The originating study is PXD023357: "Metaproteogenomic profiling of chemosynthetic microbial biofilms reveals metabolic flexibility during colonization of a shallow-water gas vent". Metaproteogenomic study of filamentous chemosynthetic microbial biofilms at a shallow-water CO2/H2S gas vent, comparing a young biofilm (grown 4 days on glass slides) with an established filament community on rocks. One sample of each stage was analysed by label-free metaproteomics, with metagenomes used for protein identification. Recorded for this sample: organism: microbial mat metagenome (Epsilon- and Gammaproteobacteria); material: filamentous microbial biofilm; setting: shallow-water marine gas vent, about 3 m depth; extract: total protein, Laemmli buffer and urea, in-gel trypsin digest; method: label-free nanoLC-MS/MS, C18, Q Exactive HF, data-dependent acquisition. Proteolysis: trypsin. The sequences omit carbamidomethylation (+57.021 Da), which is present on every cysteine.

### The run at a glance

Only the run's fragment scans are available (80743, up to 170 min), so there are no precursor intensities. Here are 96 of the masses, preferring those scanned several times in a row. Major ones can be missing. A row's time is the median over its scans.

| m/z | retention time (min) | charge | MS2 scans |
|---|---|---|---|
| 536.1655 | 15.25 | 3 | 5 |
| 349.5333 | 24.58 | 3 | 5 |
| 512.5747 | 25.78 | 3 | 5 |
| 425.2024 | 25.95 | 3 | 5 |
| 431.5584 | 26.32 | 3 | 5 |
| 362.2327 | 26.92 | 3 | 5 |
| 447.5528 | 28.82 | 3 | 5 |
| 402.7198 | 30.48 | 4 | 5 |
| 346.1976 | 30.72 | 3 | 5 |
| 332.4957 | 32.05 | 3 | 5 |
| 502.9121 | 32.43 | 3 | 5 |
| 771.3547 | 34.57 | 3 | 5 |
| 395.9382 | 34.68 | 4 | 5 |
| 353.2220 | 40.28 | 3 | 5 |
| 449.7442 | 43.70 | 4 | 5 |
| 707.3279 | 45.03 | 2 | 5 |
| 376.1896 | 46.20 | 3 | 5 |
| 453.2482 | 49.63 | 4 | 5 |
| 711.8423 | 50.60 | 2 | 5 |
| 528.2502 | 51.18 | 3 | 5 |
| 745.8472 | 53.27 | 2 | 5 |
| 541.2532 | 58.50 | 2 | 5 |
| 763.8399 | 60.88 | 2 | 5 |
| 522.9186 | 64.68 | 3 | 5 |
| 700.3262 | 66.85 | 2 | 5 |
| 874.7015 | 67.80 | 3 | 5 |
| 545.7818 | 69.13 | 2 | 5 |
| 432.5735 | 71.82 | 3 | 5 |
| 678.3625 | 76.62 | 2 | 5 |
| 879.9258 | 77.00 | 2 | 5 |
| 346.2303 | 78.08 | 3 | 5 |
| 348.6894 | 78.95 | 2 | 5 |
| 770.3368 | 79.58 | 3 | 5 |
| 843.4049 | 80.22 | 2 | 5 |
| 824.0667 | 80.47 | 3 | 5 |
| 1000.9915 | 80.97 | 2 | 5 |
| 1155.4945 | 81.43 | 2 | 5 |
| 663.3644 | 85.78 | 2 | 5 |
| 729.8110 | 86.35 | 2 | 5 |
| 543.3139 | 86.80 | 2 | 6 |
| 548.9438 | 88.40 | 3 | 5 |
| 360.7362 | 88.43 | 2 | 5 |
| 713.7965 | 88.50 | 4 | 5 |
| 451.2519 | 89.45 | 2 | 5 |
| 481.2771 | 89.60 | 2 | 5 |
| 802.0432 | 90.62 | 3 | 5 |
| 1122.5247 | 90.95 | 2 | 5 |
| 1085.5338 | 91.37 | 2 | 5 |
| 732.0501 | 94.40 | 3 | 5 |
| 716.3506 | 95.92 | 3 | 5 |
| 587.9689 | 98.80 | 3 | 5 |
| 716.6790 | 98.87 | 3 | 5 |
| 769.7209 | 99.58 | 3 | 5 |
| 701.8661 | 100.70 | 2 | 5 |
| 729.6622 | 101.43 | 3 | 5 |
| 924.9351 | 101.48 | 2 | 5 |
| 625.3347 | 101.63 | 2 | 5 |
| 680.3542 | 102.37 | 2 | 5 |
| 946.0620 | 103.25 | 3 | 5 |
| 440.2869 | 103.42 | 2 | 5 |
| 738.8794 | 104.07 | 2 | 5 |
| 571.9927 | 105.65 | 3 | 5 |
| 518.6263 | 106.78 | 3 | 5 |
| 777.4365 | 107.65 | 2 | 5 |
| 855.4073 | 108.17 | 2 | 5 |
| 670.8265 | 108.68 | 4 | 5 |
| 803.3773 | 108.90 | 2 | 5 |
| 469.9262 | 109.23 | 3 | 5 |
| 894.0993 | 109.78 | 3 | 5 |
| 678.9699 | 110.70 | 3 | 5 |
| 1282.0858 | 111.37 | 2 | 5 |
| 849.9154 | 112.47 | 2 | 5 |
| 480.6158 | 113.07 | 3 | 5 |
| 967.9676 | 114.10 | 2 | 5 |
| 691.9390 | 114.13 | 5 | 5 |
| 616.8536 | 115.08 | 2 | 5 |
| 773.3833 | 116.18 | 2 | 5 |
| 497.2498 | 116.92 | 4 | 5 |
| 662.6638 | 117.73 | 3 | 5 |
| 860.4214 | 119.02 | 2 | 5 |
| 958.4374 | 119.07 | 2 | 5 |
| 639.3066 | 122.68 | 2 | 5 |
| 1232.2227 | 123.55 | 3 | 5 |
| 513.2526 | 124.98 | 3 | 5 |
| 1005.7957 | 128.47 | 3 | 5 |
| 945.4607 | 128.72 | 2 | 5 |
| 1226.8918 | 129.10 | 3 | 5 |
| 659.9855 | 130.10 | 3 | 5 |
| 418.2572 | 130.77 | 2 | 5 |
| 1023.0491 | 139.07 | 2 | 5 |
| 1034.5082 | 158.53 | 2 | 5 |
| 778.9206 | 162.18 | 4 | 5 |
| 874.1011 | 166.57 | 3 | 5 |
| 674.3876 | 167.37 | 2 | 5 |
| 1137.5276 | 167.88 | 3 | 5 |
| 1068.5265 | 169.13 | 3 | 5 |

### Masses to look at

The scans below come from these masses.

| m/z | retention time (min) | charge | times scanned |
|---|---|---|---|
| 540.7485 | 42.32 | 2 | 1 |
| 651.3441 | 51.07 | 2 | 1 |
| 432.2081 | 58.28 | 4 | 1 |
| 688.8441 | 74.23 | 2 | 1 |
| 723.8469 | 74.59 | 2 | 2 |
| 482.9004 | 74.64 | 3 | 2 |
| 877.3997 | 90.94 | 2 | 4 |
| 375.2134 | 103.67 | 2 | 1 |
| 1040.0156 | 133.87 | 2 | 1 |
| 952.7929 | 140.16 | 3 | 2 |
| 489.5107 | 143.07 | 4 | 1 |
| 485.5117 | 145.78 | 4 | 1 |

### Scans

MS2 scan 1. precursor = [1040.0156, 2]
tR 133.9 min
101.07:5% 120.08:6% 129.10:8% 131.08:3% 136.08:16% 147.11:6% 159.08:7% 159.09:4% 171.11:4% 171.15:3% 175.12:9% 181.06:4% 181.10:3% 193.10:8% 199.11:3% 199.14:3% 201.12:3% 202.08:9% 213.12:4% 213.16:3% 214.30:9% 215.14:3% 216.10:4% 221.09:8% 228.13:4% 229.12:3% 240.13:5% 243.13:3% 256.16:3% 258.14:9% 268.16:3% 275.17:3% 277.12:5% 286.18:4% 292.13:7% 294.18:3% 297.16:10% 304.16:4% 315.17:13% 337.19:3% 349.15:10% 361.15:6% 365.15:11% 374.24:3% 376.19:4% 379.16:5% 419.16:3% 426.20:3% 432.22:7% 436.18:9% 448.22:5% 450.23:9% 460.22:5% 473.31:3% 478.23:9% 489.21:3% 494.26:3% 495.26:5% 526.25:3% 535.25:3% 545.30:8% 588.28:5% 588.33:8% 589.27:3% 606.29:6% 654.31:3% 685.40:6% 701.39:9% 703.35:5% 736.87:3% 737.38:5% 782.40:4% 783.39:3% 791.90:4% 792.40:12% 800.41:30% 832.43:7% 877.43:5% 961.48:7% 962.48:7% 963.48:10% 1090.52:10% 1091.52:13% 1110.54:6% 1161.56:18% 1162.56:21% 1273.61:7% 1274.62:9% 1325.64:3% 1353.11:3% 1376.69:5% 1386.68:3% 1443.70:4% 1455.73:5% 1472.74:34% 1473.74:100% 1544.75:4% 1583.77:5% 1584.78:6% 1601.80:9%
Peak annotations: {"y1": 175.12, "y9": 1091.52, "y10": 1162.56, "y12": 1376.69, "y13": 1473.74, "y13^2+": 737.38, "y14": 1601.80, "b2": 159.08, "b3": 258.14, "b4": 315.17, "b5": 478.23, "b6": 606.29, "y13-H2O": 1455.73, "y14-NH3": 1584.78, "y14-H2O^2+": 792.40, "b3-H2O": 240.13, "b4-H2O": 297.16, "b5-H2O": 460.22, "b6-H2O": 588.28, "a2": 131.08, "a5": 450.23, "int(AVG)": 228.13, "int(TLA-H2O)": 268.16, "int(TLA)": 286.18, "int(GYQ)": 349.15, "int(VGYQ)": 448.22, "imm Q": 101.07, "imm Y": 136.08}
Candidates, best first:
1) SAVGYQPTLAREM[Oxidation]GALQDR [0.99]

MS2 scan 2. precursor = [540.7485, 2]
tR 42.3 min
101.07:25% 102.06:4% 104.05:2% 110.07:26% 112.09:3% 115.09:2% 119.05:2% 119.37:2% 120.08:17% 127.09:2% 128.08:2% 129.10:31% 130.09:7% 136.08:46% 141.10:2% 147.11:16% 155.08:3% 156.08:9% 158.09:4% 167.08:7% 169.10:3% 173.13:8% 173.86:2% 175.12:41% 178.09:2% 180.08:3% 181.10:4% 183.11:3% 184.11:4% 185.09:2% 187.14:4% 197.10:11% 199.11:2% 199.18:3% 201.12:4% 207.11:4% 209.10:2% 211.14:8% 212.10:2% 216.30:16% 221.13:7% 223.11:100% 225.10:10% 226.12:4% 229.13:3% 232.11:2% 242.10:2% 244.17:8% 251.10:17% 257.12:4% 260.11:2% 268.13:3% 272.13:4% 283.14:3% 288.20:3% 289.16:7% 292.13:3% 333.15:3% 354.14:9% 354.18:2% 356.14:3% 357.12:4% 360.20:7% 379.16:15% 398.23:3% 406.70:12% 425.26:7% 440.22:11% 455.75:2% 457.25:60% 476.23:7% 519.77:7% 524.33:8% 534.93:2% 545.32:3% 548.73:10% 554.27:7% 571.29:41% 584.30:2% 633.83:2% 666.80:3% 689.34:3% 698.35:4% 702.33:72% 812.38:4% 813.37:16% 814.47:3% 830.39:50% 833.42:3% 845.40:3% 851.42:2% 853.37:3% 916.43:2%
Peak annotations: {"y1": 175.12, "y2": 289.16, "y3": 360.20, "y4": 457.25, "y4^2+": 229.13, "y5": 571.29, "y6": 702.33, "y7": 830.39, "b2": 251.10, "b3": 379.16, "y1-NH3": 158.09, "y2-NH3": 272.13, "y4-NH3": 440.22, "y5-NH3": 554.27, "y7-NH3": 813.37, "a2": 223.11, "int(PA-CO)": 141.10, "int(PA)": 169.10, "int(NP-CO)": 184.11, "int(NP)": 212.10, "int(QM-CO)": 232.11, "int(QM)": 260.11, "int(NPA)": 283.14, "int(YQ)": 292.13, "imm Q": 101.07, "imm M": 104.05, "imm R-NH3": 112.09, "imm Y": 136.08}
Candidates, best first:
1) SYQMNPANR [0.99]

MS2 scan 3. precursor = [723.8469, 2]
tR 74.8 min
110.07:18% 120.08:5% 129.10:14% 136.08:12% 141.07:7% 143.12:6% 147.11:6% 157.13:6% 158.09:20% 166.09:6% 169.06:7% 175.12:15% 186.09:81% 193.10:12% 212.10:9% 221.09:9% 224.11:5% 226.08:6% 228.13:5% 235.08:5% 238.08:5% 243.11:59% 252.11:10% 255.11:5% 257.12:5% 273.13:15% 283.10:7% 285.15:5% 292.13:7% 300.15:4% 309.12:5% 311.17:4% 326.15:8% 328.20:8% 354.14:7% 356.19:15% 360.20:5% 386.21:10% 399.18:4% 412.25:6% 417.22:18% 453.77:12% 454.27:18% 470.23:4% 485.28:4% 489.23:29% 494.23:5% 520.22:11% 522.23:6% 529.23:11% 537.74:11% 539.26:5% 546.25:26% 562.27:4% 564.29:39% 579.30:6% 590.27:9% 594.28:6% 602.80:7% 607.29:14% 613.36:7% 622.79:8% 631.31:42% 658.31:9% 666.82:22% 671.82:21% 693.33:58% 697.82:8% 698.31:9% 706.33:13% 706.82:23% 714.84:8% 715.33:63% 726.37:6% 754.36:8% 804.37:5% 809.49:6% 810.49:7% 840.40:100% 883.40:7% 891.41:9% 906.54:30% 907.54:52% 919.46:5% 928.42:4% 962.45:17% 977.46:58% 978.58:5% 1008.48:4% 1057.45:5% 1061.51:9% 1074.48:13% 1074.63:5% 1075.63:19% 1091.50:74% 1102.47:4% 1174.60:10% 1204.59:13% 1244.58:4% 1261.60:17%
Peak annotations: {"y1": 175.12, "y4": 360.20, "y5": 417.22, "y6": 564.29, "y7": 693.33, "y8": 840.40, "y9": 977.46, "y9^2+": 489.23, "y10": 1091.50, "y10^2+": 546.25, "y11": 1204.59, "y11^2+": 602.80, "y12": 1261.60, "y12^2+": 631.31, "y13^2+": 666.82, "b2": 186.09, "b3": 243.11, "b4": 356.19, "b5": 470.23, "b6": 607.29, "b7": 754.36, "b8": 883.40, "y10-NH3": 1074.48, "y10-NH3^2+": 537.74, "y11-NH3^2+": 594.28, "y12-NH3": 1244.58, "y12-NH3^2+": 622.79, "y13-NH3^2+": 658.31, "b2-NH3": 169.06, "b3-NH3": 226.08, "b6-NH3": 590.27, "a2": 158.09, "a4": 328.20, "a6": 579.30, "a7": 726.37, "precursor-H2O^2+": 714.84, "precursor-NH3^2+": 715.33, "int(NH-CO)": 224.11, "int(IN)": 228.13, "int(NH)": 252.11, "int(GIN)": 285.15, "int(NHF)": 399.18, "imm H": 110.07, "imm F": 120.08}
Candidates, best first:
1) NAGINHFEFGGGAR [0.99]

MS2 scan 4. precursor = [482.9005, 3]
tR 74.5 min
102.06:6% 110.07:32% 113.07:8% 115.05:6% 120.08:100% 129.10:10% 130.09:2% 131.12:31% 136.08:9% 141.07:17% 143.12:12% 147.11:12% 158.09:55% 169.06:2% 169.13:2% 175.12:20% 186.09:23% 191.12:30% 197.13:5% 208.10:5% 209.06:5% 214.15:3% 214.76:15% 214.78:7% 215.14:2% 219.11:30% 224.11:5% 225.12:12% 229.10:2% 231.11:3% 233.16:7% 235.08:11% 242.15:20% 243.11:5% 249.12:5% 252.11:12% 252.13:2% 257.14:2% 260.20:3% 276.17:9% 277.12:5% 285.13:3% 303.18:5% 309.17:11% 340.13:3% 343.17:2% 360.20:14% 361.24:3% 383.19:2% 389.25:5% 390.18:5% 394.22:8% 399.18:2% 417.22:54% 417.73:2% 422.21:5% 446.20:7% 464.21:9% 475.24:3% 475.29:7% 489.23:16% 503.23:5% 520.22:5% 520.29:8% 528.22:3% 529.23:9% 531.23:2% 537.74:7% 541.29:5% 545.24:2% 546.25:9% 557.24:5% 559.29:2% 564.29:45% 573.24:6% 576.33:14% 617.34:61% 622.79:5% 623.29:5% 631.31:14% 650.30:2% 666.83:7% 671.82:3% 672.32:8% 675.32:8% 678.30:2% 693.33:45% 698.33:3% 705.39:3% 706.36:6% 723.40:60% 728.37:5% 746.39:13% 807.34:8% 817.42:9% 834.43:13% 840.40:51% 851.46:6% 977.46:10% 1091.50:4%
Same neutral mass as scan 3, in a different charge state and at about the same time. The peaks in common include that scan's y7, y8, y9, y9^2+, y10, y10^2+, y12^2+ and y13^2+.
Peak annotations: {"y1": 175.12, "y3": 303.18, "y4": 360.20, "y5": 417.22, "y6": 564.29, "y7": 693.33, "y8": 840.40, "y9": 977.46, "y9^2+": 489.23, "y10": 1091.50, "y10^2+": 546.25, "y12^2+": 631.31, "y13^2+": 666.83, "b2": 186.09, "b3": 243.11, "y4-NH3": 343.17, "y7-H2O": 675.32, "y10-NH3^2+": 537.74, "y12-NH3^2+": 622.79, "b2-NH3": 169.06, "a2": 158.09, "int(GG)": 115.05, "int(NH-CO)": 224.11, "int(AGI)": 242.15, "int(FE-CO)": 249.12, "int(NH)": 252.11, "int(HF-CO)": 257.14, "int(FE)": 277.12, "int(HF)": 285.13, "int(NHF)": 399.18, "int(GINH)": 422.21, "int(NHFE)": 528.22, "imm E": 102.06, "imm H": 110.07, "imm F": 120.08, "y12-NH3^2+ isotope": 623.29}
Candidates, best first:
1) NAGINHFEFGGGAR [0.99]

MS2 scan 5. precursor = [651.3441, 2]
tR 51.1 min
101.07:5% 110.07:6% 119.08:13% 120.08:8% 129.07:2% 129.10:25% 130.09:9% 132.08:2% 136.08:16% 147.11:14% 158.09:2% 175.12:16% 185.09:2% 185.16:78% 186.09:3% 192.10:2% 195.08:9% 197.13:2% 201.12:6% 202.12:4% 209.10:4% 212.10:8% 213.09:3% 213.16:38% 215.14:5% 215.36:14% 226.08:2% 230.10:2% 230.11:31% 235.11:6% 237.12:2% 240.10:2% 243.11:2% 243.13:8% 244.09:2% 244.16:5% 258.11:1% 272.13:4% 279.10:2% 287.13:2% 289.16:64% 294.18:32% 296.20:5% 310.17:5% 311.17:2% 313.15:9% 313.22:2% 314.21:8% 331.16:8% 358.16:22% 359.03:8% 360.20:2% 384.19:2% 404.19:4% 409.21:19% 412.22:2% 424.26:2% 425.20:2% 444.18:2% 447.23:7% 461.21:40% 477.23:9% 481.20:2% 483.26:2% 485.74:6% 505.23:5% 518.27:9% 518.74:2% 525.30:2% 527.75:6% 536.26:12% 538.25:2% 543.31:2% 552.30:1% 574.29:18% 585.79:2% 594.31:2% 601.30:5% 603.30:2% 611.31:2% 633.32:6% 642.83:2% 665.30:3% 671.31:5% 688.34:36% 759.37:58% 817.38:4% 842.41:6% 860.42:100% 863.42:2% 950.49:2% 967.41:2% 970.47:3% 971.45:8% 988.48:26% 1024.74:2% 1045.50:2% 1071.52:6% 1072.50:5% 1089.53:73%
Peak annotations: {"y1": 175.12, "y2": 289.16, "y3": 404.19, "y4": 461.21, "y5": 574.29, "y6": 688.34, "y7": 759.37, "y8": 860.42, "y9": 988.48, "y10": 1089.53, "b2": 213.16, "b3": 314.21, "b5": 543.31, "y1-NH3": 158.09, "y2-NH3": 272.13, "y4-NH3": 444.18, "y6-NH3": 671.31, "y8-H2O": 842.41, "y9-H2O": 970.47, "y9-NH3": 971.45, "y9-H2O^2+": 485.74, "y10-H2O": 1071.52, "y10-NH3": 1072.50, "y10-H2O^2+": 536.26, "y11-H2O^2+": 585.79, "b3-H2O": 296.20, "b4-H2O": 424.26, "b5-H2O": 525.30, "a2": 185.16, "precursor-NH3^2+": 642.83, "int(AN)": 186.09, "int(VT)": 201.12, "int(TQ-CO)": 202.12, "int(TQ-H2O)": 212.10, "int(TQ)": 230.11, "int(TAN)": 287.13, "int(TQT-H2O)": 313.15, "int(TQT)": 331.16, "imm Q": 101.07}
Candidates, best first:
1) LVTQTANIGDNR [0.50]
2) IVTQTANIGDNR [0.50]

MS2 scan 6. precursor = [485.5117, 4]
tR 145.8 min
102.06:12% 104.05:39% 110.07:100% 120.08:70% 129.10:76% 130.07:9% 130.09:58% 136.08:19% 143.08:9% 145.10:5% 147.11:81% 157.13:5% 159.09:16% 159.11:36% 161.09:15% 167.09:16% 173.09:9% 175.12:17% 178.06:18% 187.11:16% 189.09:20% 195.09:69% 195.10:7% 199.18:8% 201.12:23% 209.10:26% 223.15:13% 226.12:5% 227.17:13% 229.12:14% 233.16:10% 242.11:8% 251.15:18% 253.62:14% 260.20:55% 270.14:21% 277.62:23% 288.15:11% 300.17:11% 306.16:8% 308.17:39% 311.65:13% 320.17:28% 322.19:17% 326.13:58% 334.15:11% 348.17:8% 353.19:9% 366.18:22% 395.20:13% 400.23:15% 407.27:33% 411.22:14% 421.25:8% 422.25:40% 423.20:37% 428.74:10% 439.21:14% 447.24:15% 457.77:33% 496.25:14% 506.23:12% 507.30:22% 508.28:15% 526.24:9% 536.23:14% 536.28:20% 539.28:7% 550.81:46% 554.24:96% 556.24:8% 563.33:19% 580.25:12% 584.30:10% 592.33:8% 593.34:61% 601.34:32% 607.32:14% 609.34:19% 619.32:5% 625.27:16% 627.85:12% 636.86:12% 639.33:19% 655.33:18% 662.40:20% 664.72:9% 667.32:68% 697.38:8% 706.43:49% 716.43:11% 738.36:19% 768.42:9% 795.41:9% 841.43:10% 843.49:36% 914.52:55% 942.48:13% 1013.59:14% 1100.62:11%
Peak annotations: {"y1": 147.11, "y2": 260.20, "y3": 407.27, "y4": 593.34, "y5": 706.43, "y6": 843.49, "y6^2+": 422.25, "y7": 914.52, "y7^2+": 457.77, "y8": 1013.59, "y8^2+": 507.30, "y9": 1100.62, "y9^2+": 550.81, "y10^2+": 601.34, "y11^2+": 636.86, "b3": 326.13, "b4": 439.21, "b5": 554.24, "b5^2+": 277.62, "b6": 667.32, "b7": 738.36, "y1-H2O": 129.10, "y1-NH3": 130.09, "y10-H2O^2+": 592.33, "y11-H2O^2+": 627.85, "b5-H2O": 536.23, "a4": 411.22, "a5": 526.24, "a6": 639.33, "int(AT-CO)": 145.10, "int(SV-CO)": 159.11, "int(TS-CO)": 161.09, "int(GH-CO)": 167.09, "int(AT)": 173.09, "int(SV)": 187.11, "int(TS)": 189.09, "int(GH)": 195.09, "int(ID-CO)": 201.12, "int(AH)": 209.10, "int(HI-CO)": 223.15, "int(ID)": 229.12, "int(HI)": 251.15, "int(TSV-H2O)": 270.14, "int(TSV)": 288.15, "int(IW)": 300.17, "int(WF-CO)": 306.16, "int(GHI)": 308.17, "int(AHI)": 322.19, "int(WF)": 334.15, "int(HID)": 366.18, "int(SVAH)": 395.20, "int(VAHI)": 421.25, "int(GHID)": 423.20, "int(IWF)": 447.24, "int(HIWF)": 584.30, "imm M": 104.05, "imm H": 110.07, "imm F": 120.08, "imm W": 159.09}
Candidates, best first:
1) MGHIDLATSVAHIWFLK [0.99]

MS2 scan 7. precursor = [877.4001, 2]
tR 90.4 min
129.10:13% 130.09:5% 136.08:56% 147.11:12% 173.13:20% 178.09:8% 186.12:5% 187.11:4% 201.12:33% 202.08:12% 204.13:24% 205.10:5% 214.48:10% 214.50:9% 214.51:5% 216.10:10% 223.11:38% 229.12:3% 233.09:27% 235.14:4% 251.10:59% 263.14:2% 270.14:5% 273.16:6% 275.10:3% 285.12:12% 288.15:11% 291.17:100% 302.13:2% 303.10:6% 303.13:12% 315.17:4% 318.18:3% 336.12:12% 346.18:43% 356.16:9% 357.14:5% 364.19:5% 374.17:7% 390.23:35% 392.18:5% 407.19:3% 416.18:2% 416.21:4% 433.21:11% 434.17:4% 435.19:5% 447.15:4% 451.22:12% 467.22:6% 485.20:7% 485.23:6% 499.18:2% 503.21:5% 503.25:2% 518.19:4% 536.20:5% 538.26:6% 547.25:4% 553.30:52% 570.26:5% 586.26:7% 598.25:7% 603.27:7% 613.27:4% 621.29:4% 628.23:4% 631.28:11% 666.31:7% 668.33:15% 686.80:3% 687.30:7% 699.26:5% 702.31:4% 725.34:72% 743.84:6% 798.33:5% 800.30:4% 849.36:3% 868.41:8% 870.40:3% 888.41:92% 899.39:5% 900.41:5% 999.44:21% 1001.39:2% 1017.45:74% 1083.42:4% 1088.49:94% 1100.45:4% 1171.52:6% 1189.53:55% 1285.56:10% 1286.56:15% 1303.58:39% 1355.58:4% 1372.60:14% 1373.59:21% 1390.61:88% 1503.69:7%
Peak annotations: {"y1": 147.11, "y2": 204.13, "y3": 291.17, "y4": 390.23, "y5": 553.30, "y6": 668.33, "y7": 725.34, "y8": 888.41, "y9": 1017.45, "y10": 1088.49, "y11": 1189.53, "y12": 1303.58, "y13": 1390.61, "y14": 1503.69, "b2": 251.10, "b3": 364.19, "b4": 451.22, "b6": 666.31, "y1-H2O": 129.10, "y1-NH3": 130.09, "y2-H2O": 186.12, "y2-NH3": 187.11, "y3-H2O": 273.16, "y8-H2O": 870.40, "y9-H2O": 999.44, "y11-H2O": 1171.52, "y11-H2O^2+": 586.26, "y12-H2O": 1285.56, "y12-NH3": 1286.56, "y13-H2O": 1372.60, "y13-NH3": 1373.59, "y13-H2O^2+": 686.80, "y13-NH3^2+": 687.30, "y14-NH3^2+": 743.84, "b2-H2O": 233.09, "b3-H2O": 346.18, "b4-H2O": 433.21, "b5-H2O": 547.25, "b8-NH3": 849.36, "a2": 223.11, "int(SI-CO)": 173.13, "int(SI)": 201.12, "int(SN)": 202.08, "int(NT)": 216.10, "int(YV-CO)": 235.14, "int(YV)": 263.14, "int(SIS-H2O)": 270.14, "int(SNT-H2O)": 285.12, "int(SIS)": 288.15, "int(TAE)": 302.13, "int(SNT)": 303.13, "int(ISN)": 315.17, "int(YGD)": 336.12, "int(SNTA)": 374.17, "int(YVSG)": 407.19, "int(NTAE)": 416.18, "int(ISNT)": 416.21, "int(GDYV)": 435.19, "int(YGDY)": 499.18, "imm Y": 136.08}
Candidates, best first:
1) YSISNTAEYGDYVSGK [0.99]

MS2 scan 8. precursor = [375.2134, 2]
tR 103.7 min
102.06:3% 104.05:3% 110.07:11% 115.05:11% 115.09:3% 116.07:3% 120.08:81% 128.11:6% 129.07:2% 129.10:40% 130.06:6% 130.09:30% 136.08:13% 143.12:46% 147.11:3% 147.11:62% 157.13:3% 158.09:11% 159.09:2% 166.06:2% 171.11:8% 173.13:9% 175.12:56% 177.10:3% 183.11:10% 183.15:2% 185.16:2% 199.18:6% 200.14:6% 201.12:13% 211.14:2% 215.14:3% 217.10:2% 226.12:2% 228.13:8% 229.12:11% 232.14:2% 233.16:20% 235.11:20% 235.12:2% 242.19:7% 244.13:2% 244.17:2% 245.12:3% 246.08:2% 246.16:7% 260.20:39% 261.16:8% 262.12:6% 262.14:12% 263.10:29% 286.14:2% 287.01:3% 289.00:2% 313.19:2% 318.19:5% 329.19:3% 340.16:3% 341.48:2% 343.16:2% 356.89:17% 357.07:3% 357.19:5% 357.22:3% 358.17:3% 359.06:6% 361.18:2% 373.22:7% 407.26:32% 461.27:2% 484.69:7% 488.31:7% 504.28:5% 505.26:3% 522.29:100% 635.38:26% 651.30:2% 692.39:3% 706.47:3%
Peak annotations: {"y1": 147.11, "y2": 260.20, "y3": 407.26, "y4": 522.29, "y5": 635.38, "y5^2+": 318.19, "y6": 692.39, "b2": 115.05, "b3": 228.13, "b4": 343.16, "y1-H2O": 129.10, "y1-NH3": 130.09, "y2-H2O": 242.19, "y4-H2O": 504.28, "y4-NH3": 505.26, "a3": 200.14, "int(GL-CO)": 143.12, "int(GL)": 171.11, "int(LD-CO)": 201.12, "int(LD)": 229.12, "int(FL-CO)": 233.16, "int(DF-CO)": 235.11, "int(FL)": 261.16, "int(DF)": 263.10, "int(GLD)": 286.14, "imm F": 120.08}
Candidates, best first:
1) GGLDFLK [0.95]

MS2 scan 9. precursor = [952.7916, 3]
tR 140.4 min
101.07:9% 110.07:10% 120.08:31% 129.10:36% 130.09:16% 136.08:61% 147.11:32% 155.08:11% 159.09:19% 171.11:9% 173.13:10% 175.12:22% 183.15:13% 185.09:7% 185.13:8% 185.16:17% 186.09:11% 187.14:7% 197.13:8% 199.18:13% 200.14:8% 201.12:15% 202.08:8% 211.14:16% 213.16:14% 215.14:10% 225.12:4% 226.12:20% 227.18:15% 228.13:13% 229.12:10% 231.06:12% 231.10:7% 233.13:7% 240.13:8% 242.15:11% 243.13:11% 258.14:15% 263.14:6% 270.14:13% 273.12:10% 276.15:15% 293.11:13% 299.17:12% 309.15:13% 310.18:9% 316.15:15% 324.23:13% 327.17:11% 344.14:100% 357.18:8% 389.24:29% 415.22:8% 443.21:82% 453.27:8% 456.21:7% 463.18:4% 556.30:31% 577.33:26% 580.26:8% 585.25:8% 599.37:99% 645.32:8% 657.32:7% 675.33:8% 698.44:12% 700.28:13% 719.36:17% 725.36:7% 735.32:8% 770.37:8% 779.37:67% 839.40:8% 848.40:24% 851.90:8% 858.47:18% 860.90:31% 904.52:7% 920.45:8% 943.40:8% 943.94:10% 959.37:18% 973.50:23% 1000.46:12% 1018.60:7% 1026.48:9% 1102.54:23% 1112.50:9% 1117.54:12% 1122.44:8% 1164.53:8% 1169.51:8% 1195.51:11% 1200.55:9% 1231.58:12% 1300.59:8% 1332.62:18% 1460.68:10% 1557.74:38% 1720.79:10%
Peak annotations: {"y1": 147.11, "y2": 276.15, "y3": 389.24, "y5": 599.37, "y6": 698.44, "y7": 858.47, "y8": 973.50, "y9": 1102.54, "y10": 1231.58, "y11": 1332.62, "y13": 1460.68, "y14": 1557.74, "y14^2+": 779.37, "y15": 1720.79, "y15^2+": 860.90, "b2": 231.06, "b3": 344.14, "b4": 443.21, "b5": 556.30, "b6": 719.36, "b7": 848.40, "y1-H2O": 129.10, "y1-NH3": 130.09, "y2-H2O": 258.14, "y14-H2O^2+": 770.37, "y15-H2O^2+": 851.90, "b10-H2O": 1117.54, "a3": 316.15, "a4": 415.22, "int(PG)": 155.08, "int(TV-CO)": 173.13, "int(PI-CO)": 183.15, "int(IV-CO)": 185.16, "int(VP)": 197.13, "int(IL-CO)": 199.18, "int(TV)": 201.12, "int(PI)": 211.14, "int(IV)": 213.16, "int(LE-CO)": 215.14, "int(LE-H2O)": 225.12, "int(PGA)": 226.12, "int(IL)": 227.18, "int(DI)": 229.12, "int(TE)": 231.10, "int(LE)": 243.13, "int(VY)": 263.14, "int(YE)": 293.11, "int(PIL)": 324.23, "int(PGAT)": 327.17, "int(PILE)": 453.27, "int(PGATE)": 456.21, "int(PGATEE)": 585.25, "imm Y": 136.08}
Candidates, best first:
1) DDIVIYESTVYPGATEEDCVPILEK via the M+1 peak [0.99]

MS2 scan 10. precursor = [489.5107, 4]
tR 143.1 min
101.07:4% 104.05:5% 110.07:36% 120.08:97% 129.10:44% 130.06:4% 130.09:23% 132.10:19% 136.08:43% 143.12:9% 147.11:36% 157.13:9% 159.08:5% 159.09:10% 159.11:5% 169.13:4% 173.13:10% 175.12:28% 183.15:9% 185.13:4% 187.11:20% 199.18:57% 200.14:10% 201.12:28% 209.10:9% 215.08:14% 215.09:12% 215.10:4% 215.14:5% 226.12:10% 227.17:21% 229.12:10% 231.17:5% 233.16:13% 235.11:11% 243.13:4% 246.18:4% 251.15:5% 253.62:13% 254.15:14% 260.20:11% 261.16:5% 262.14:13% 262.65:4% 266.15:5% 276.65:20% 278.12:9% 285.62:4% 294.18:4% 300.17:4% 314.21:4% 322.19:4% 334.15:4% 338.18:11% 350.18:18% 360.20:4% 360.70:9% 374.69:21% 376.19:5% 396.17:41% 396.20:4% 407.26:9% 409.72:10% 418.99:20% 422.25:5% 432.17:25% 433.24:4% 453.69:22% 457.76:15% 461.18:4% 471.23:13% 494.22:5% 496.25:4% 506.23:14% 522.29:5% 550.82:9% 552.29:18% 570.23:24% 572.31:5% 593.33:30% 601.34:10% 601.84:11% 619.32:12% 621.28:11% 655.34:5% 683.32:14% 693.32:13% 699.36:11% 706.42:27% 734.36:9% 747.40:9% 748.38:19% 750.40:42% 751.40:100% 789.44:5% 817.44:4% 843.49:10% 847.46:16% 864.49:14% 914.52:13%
Relative to scan 6, this peptide measures about 16.00 Da heavier. Recurring here: that scan's y2, y3, y6, y6^2+, y7, y7^2+, y9^2+ and y10^2+. Shifted by that mass, divided by the ion's charge: scan 6's b5 to 570.23, b5^2+ to 285.62, b6 to 683.32.
Peak annotations: {"y1": 147.11, "y2": 260.20, "y3": 407.26, "y6": 843.49, "y6^2+": 422.25, "y7": 914.52, "y7^2+": 457.76, "y9^2+": 550.82, "y10^2+": 601.34, "b5": 570.23, "b5^2+": 285.62, "b6": 683.32, "y1-H2O": 129.10, "y1-NH3": 130.09, "b3-CH4SO": 278.12, "b5-CH4SO": 506.23, "b6-CH4SO": 619.32, "int(AHI)": 322.19, "imm M": 104.05, "imm H": 110.07, "imm F": 120.08, "imm W": 159.09, "y10^2+ isotope": 601.84}
Candidates, best first:
1) M[Oxidation]GHIDLATSVAHIWFLK [0.98]

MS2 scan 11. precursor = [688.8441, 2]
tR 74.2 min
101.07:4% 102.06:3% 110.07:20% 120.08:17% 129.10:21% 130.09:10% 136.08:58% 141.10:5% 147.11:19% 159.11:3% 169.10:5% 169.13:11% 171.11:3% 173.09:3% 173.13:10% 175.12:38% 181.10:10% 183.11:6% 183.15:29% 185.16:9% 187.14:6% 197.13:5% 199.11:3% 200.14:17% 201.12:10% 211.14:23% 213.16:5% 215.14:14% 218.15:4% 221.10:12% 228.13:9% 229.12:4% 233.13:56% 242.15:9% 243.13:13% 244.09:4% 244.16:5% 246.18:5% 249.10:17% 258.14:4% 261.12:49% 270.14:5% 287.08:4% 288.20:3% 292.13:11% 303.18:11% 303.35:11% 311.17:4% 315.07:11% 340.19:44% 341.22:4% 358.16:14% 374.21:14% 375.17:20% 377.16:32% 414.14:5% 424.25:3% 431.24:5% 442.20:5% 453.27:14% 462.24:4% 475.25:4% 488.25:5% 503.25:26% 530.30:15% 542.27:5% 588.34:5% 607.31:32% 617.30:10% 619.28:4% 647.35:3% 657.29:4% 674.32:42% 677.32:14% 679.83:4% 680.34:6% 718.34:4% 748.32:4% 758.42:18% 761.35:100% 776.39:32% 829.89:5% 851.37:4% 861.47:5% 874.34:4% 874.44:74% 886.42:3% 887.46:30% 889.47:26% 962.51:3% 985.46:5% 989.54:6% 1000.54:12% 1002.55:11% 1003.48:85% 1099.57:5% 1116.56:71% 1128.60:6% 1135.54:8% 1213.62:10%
Peak annotations: {"y1": 175.12, "y2": 303.18, "y3": 431.24, "y5": 617.30, "y6": 674.32, "y7": 761.35, "y8": 874.44, "y9": 1003.48, "y10": 1116.56, "y11": 1213.62, "y11^2+": 607.31, "b2": 261.12, "b3": 374.21, "b4": 503.25, "y4-H2O": 542.27, "y6-NH3": 657.29, "y9-H2O": 985.46, "a2": 233.13, "a4": 475.25, "precursor-H2O^2+": 679.83, "int(LS-CO)": 173.13, "int(LS-H2O)": 183.11, "int(PL-CO)": 183.15, "int(LS)": 201.12, "int(PL)": 211.14, "int(LE-CO)": 215.14, "int(LE)": 243.13, "int(GGE)": 244.09, "int(LSG)": 258.14, "int(PLE)": 340.19, "int(PLEL)": 453.27, "imm Q": 101.07, "imm E": 102.06, "imm Y": 136.08, "precursor-H2O^2+ isotope": 680.34}
Candidates, best first:
1) YPLELSGGEQQR [0.99]

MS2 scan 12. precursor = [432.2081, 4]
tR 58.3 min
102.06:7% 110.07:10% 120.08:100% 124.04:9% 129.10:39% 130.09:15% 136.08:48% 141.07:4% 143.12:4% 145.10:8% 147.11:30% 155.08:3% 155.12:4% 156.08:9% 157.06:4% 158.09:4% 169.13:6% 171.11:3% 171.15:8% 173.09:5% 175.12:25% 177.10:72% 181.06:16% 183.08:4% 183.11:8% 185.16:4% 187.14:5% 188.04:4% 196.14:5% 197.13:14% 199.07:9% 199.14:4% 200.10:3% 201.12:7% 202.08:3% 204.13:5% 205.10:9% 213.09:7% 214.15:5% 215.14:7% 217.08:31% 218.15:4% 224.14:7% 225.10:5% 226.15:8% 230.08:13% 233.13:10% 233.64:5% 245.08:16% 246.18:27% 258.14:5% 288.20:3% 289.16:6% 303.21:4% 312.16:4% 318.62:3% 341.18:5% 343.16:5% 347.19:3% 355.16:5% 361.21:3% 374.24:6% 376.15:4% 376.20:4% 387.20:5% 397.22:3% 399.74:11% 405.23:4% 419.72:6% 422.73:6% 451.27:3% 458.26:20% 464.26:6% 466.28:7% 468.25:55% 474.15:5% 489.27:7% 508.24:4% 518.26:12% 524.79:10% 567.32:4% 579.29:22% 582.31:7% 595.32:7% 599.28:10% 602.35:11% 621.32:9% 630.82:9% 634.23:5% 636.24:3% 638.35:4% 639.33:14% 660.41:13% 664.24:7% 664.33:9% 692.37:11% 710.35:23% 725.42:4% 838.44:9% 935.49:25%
Peak annotations: {"y1": 175.12, "y2": 303.21, "y3": 466.28, "y3^2+": 233.64, "y4": 595.32, "y5": 710.35, "y6": 838.44, "y6^2+": 419.72, "y7": 935.49, "y7^2+": 468.25, "y8^2+": 524.79, "y9^2+": 582.31, "y10^2+": 639.33, "b2": 205.10, "y1-NH3": 158.09, "y4-H2O^2+": 289.16, "y10-NH3^2+": 630.82, "a2": 177.10, "int(ND-CO)": 202.08, "int(DE-CO)": 217.08, "int(PK)": 226.15, "int(ND)": 230.08, "int(DE)": 245.08, "int(PKD)": 341.18, "int(NDL)": 343.16, "int(DEND)": 474.15, "imm E": 102.06, "imm F": 120.08, "imm Y": 136.08}
Candidates, best first:
1) GFDENDLPKDEYKR [0.99]

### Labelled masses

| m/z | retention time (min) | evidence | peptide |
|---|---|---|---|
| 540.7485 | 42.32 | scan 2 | SYQMNPANR |
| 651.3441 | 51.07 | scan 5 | LVTQTANIGDNR (I or L uncertain) |
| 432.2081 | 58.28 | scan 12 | GFDENDLPKDEYKR |
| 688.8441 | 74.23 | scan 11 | YPLELSGGEQQR |
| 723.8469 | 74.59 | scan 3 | NAGINHFEFGGGAR |
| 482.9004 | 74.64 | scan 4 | NAGINHFEFGGGAR |
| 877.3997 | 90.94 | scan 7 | YSISNTAEYGDYVSGK |
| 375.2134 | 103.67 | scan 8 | GGLDFLK |
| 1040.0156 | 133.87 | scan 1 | SAVGYQPTLAREM[Oxidation]GALQDR |
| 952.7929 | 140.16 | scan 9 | DDIVIYESTVYPGATEEDCVPILEK via the M+1 peak |
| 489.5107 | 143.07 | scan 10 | M[Oxidation]GHIDLATSVAHIWFLK |
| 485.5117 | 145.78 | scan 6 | MGHIDLATSVAHIWFLK |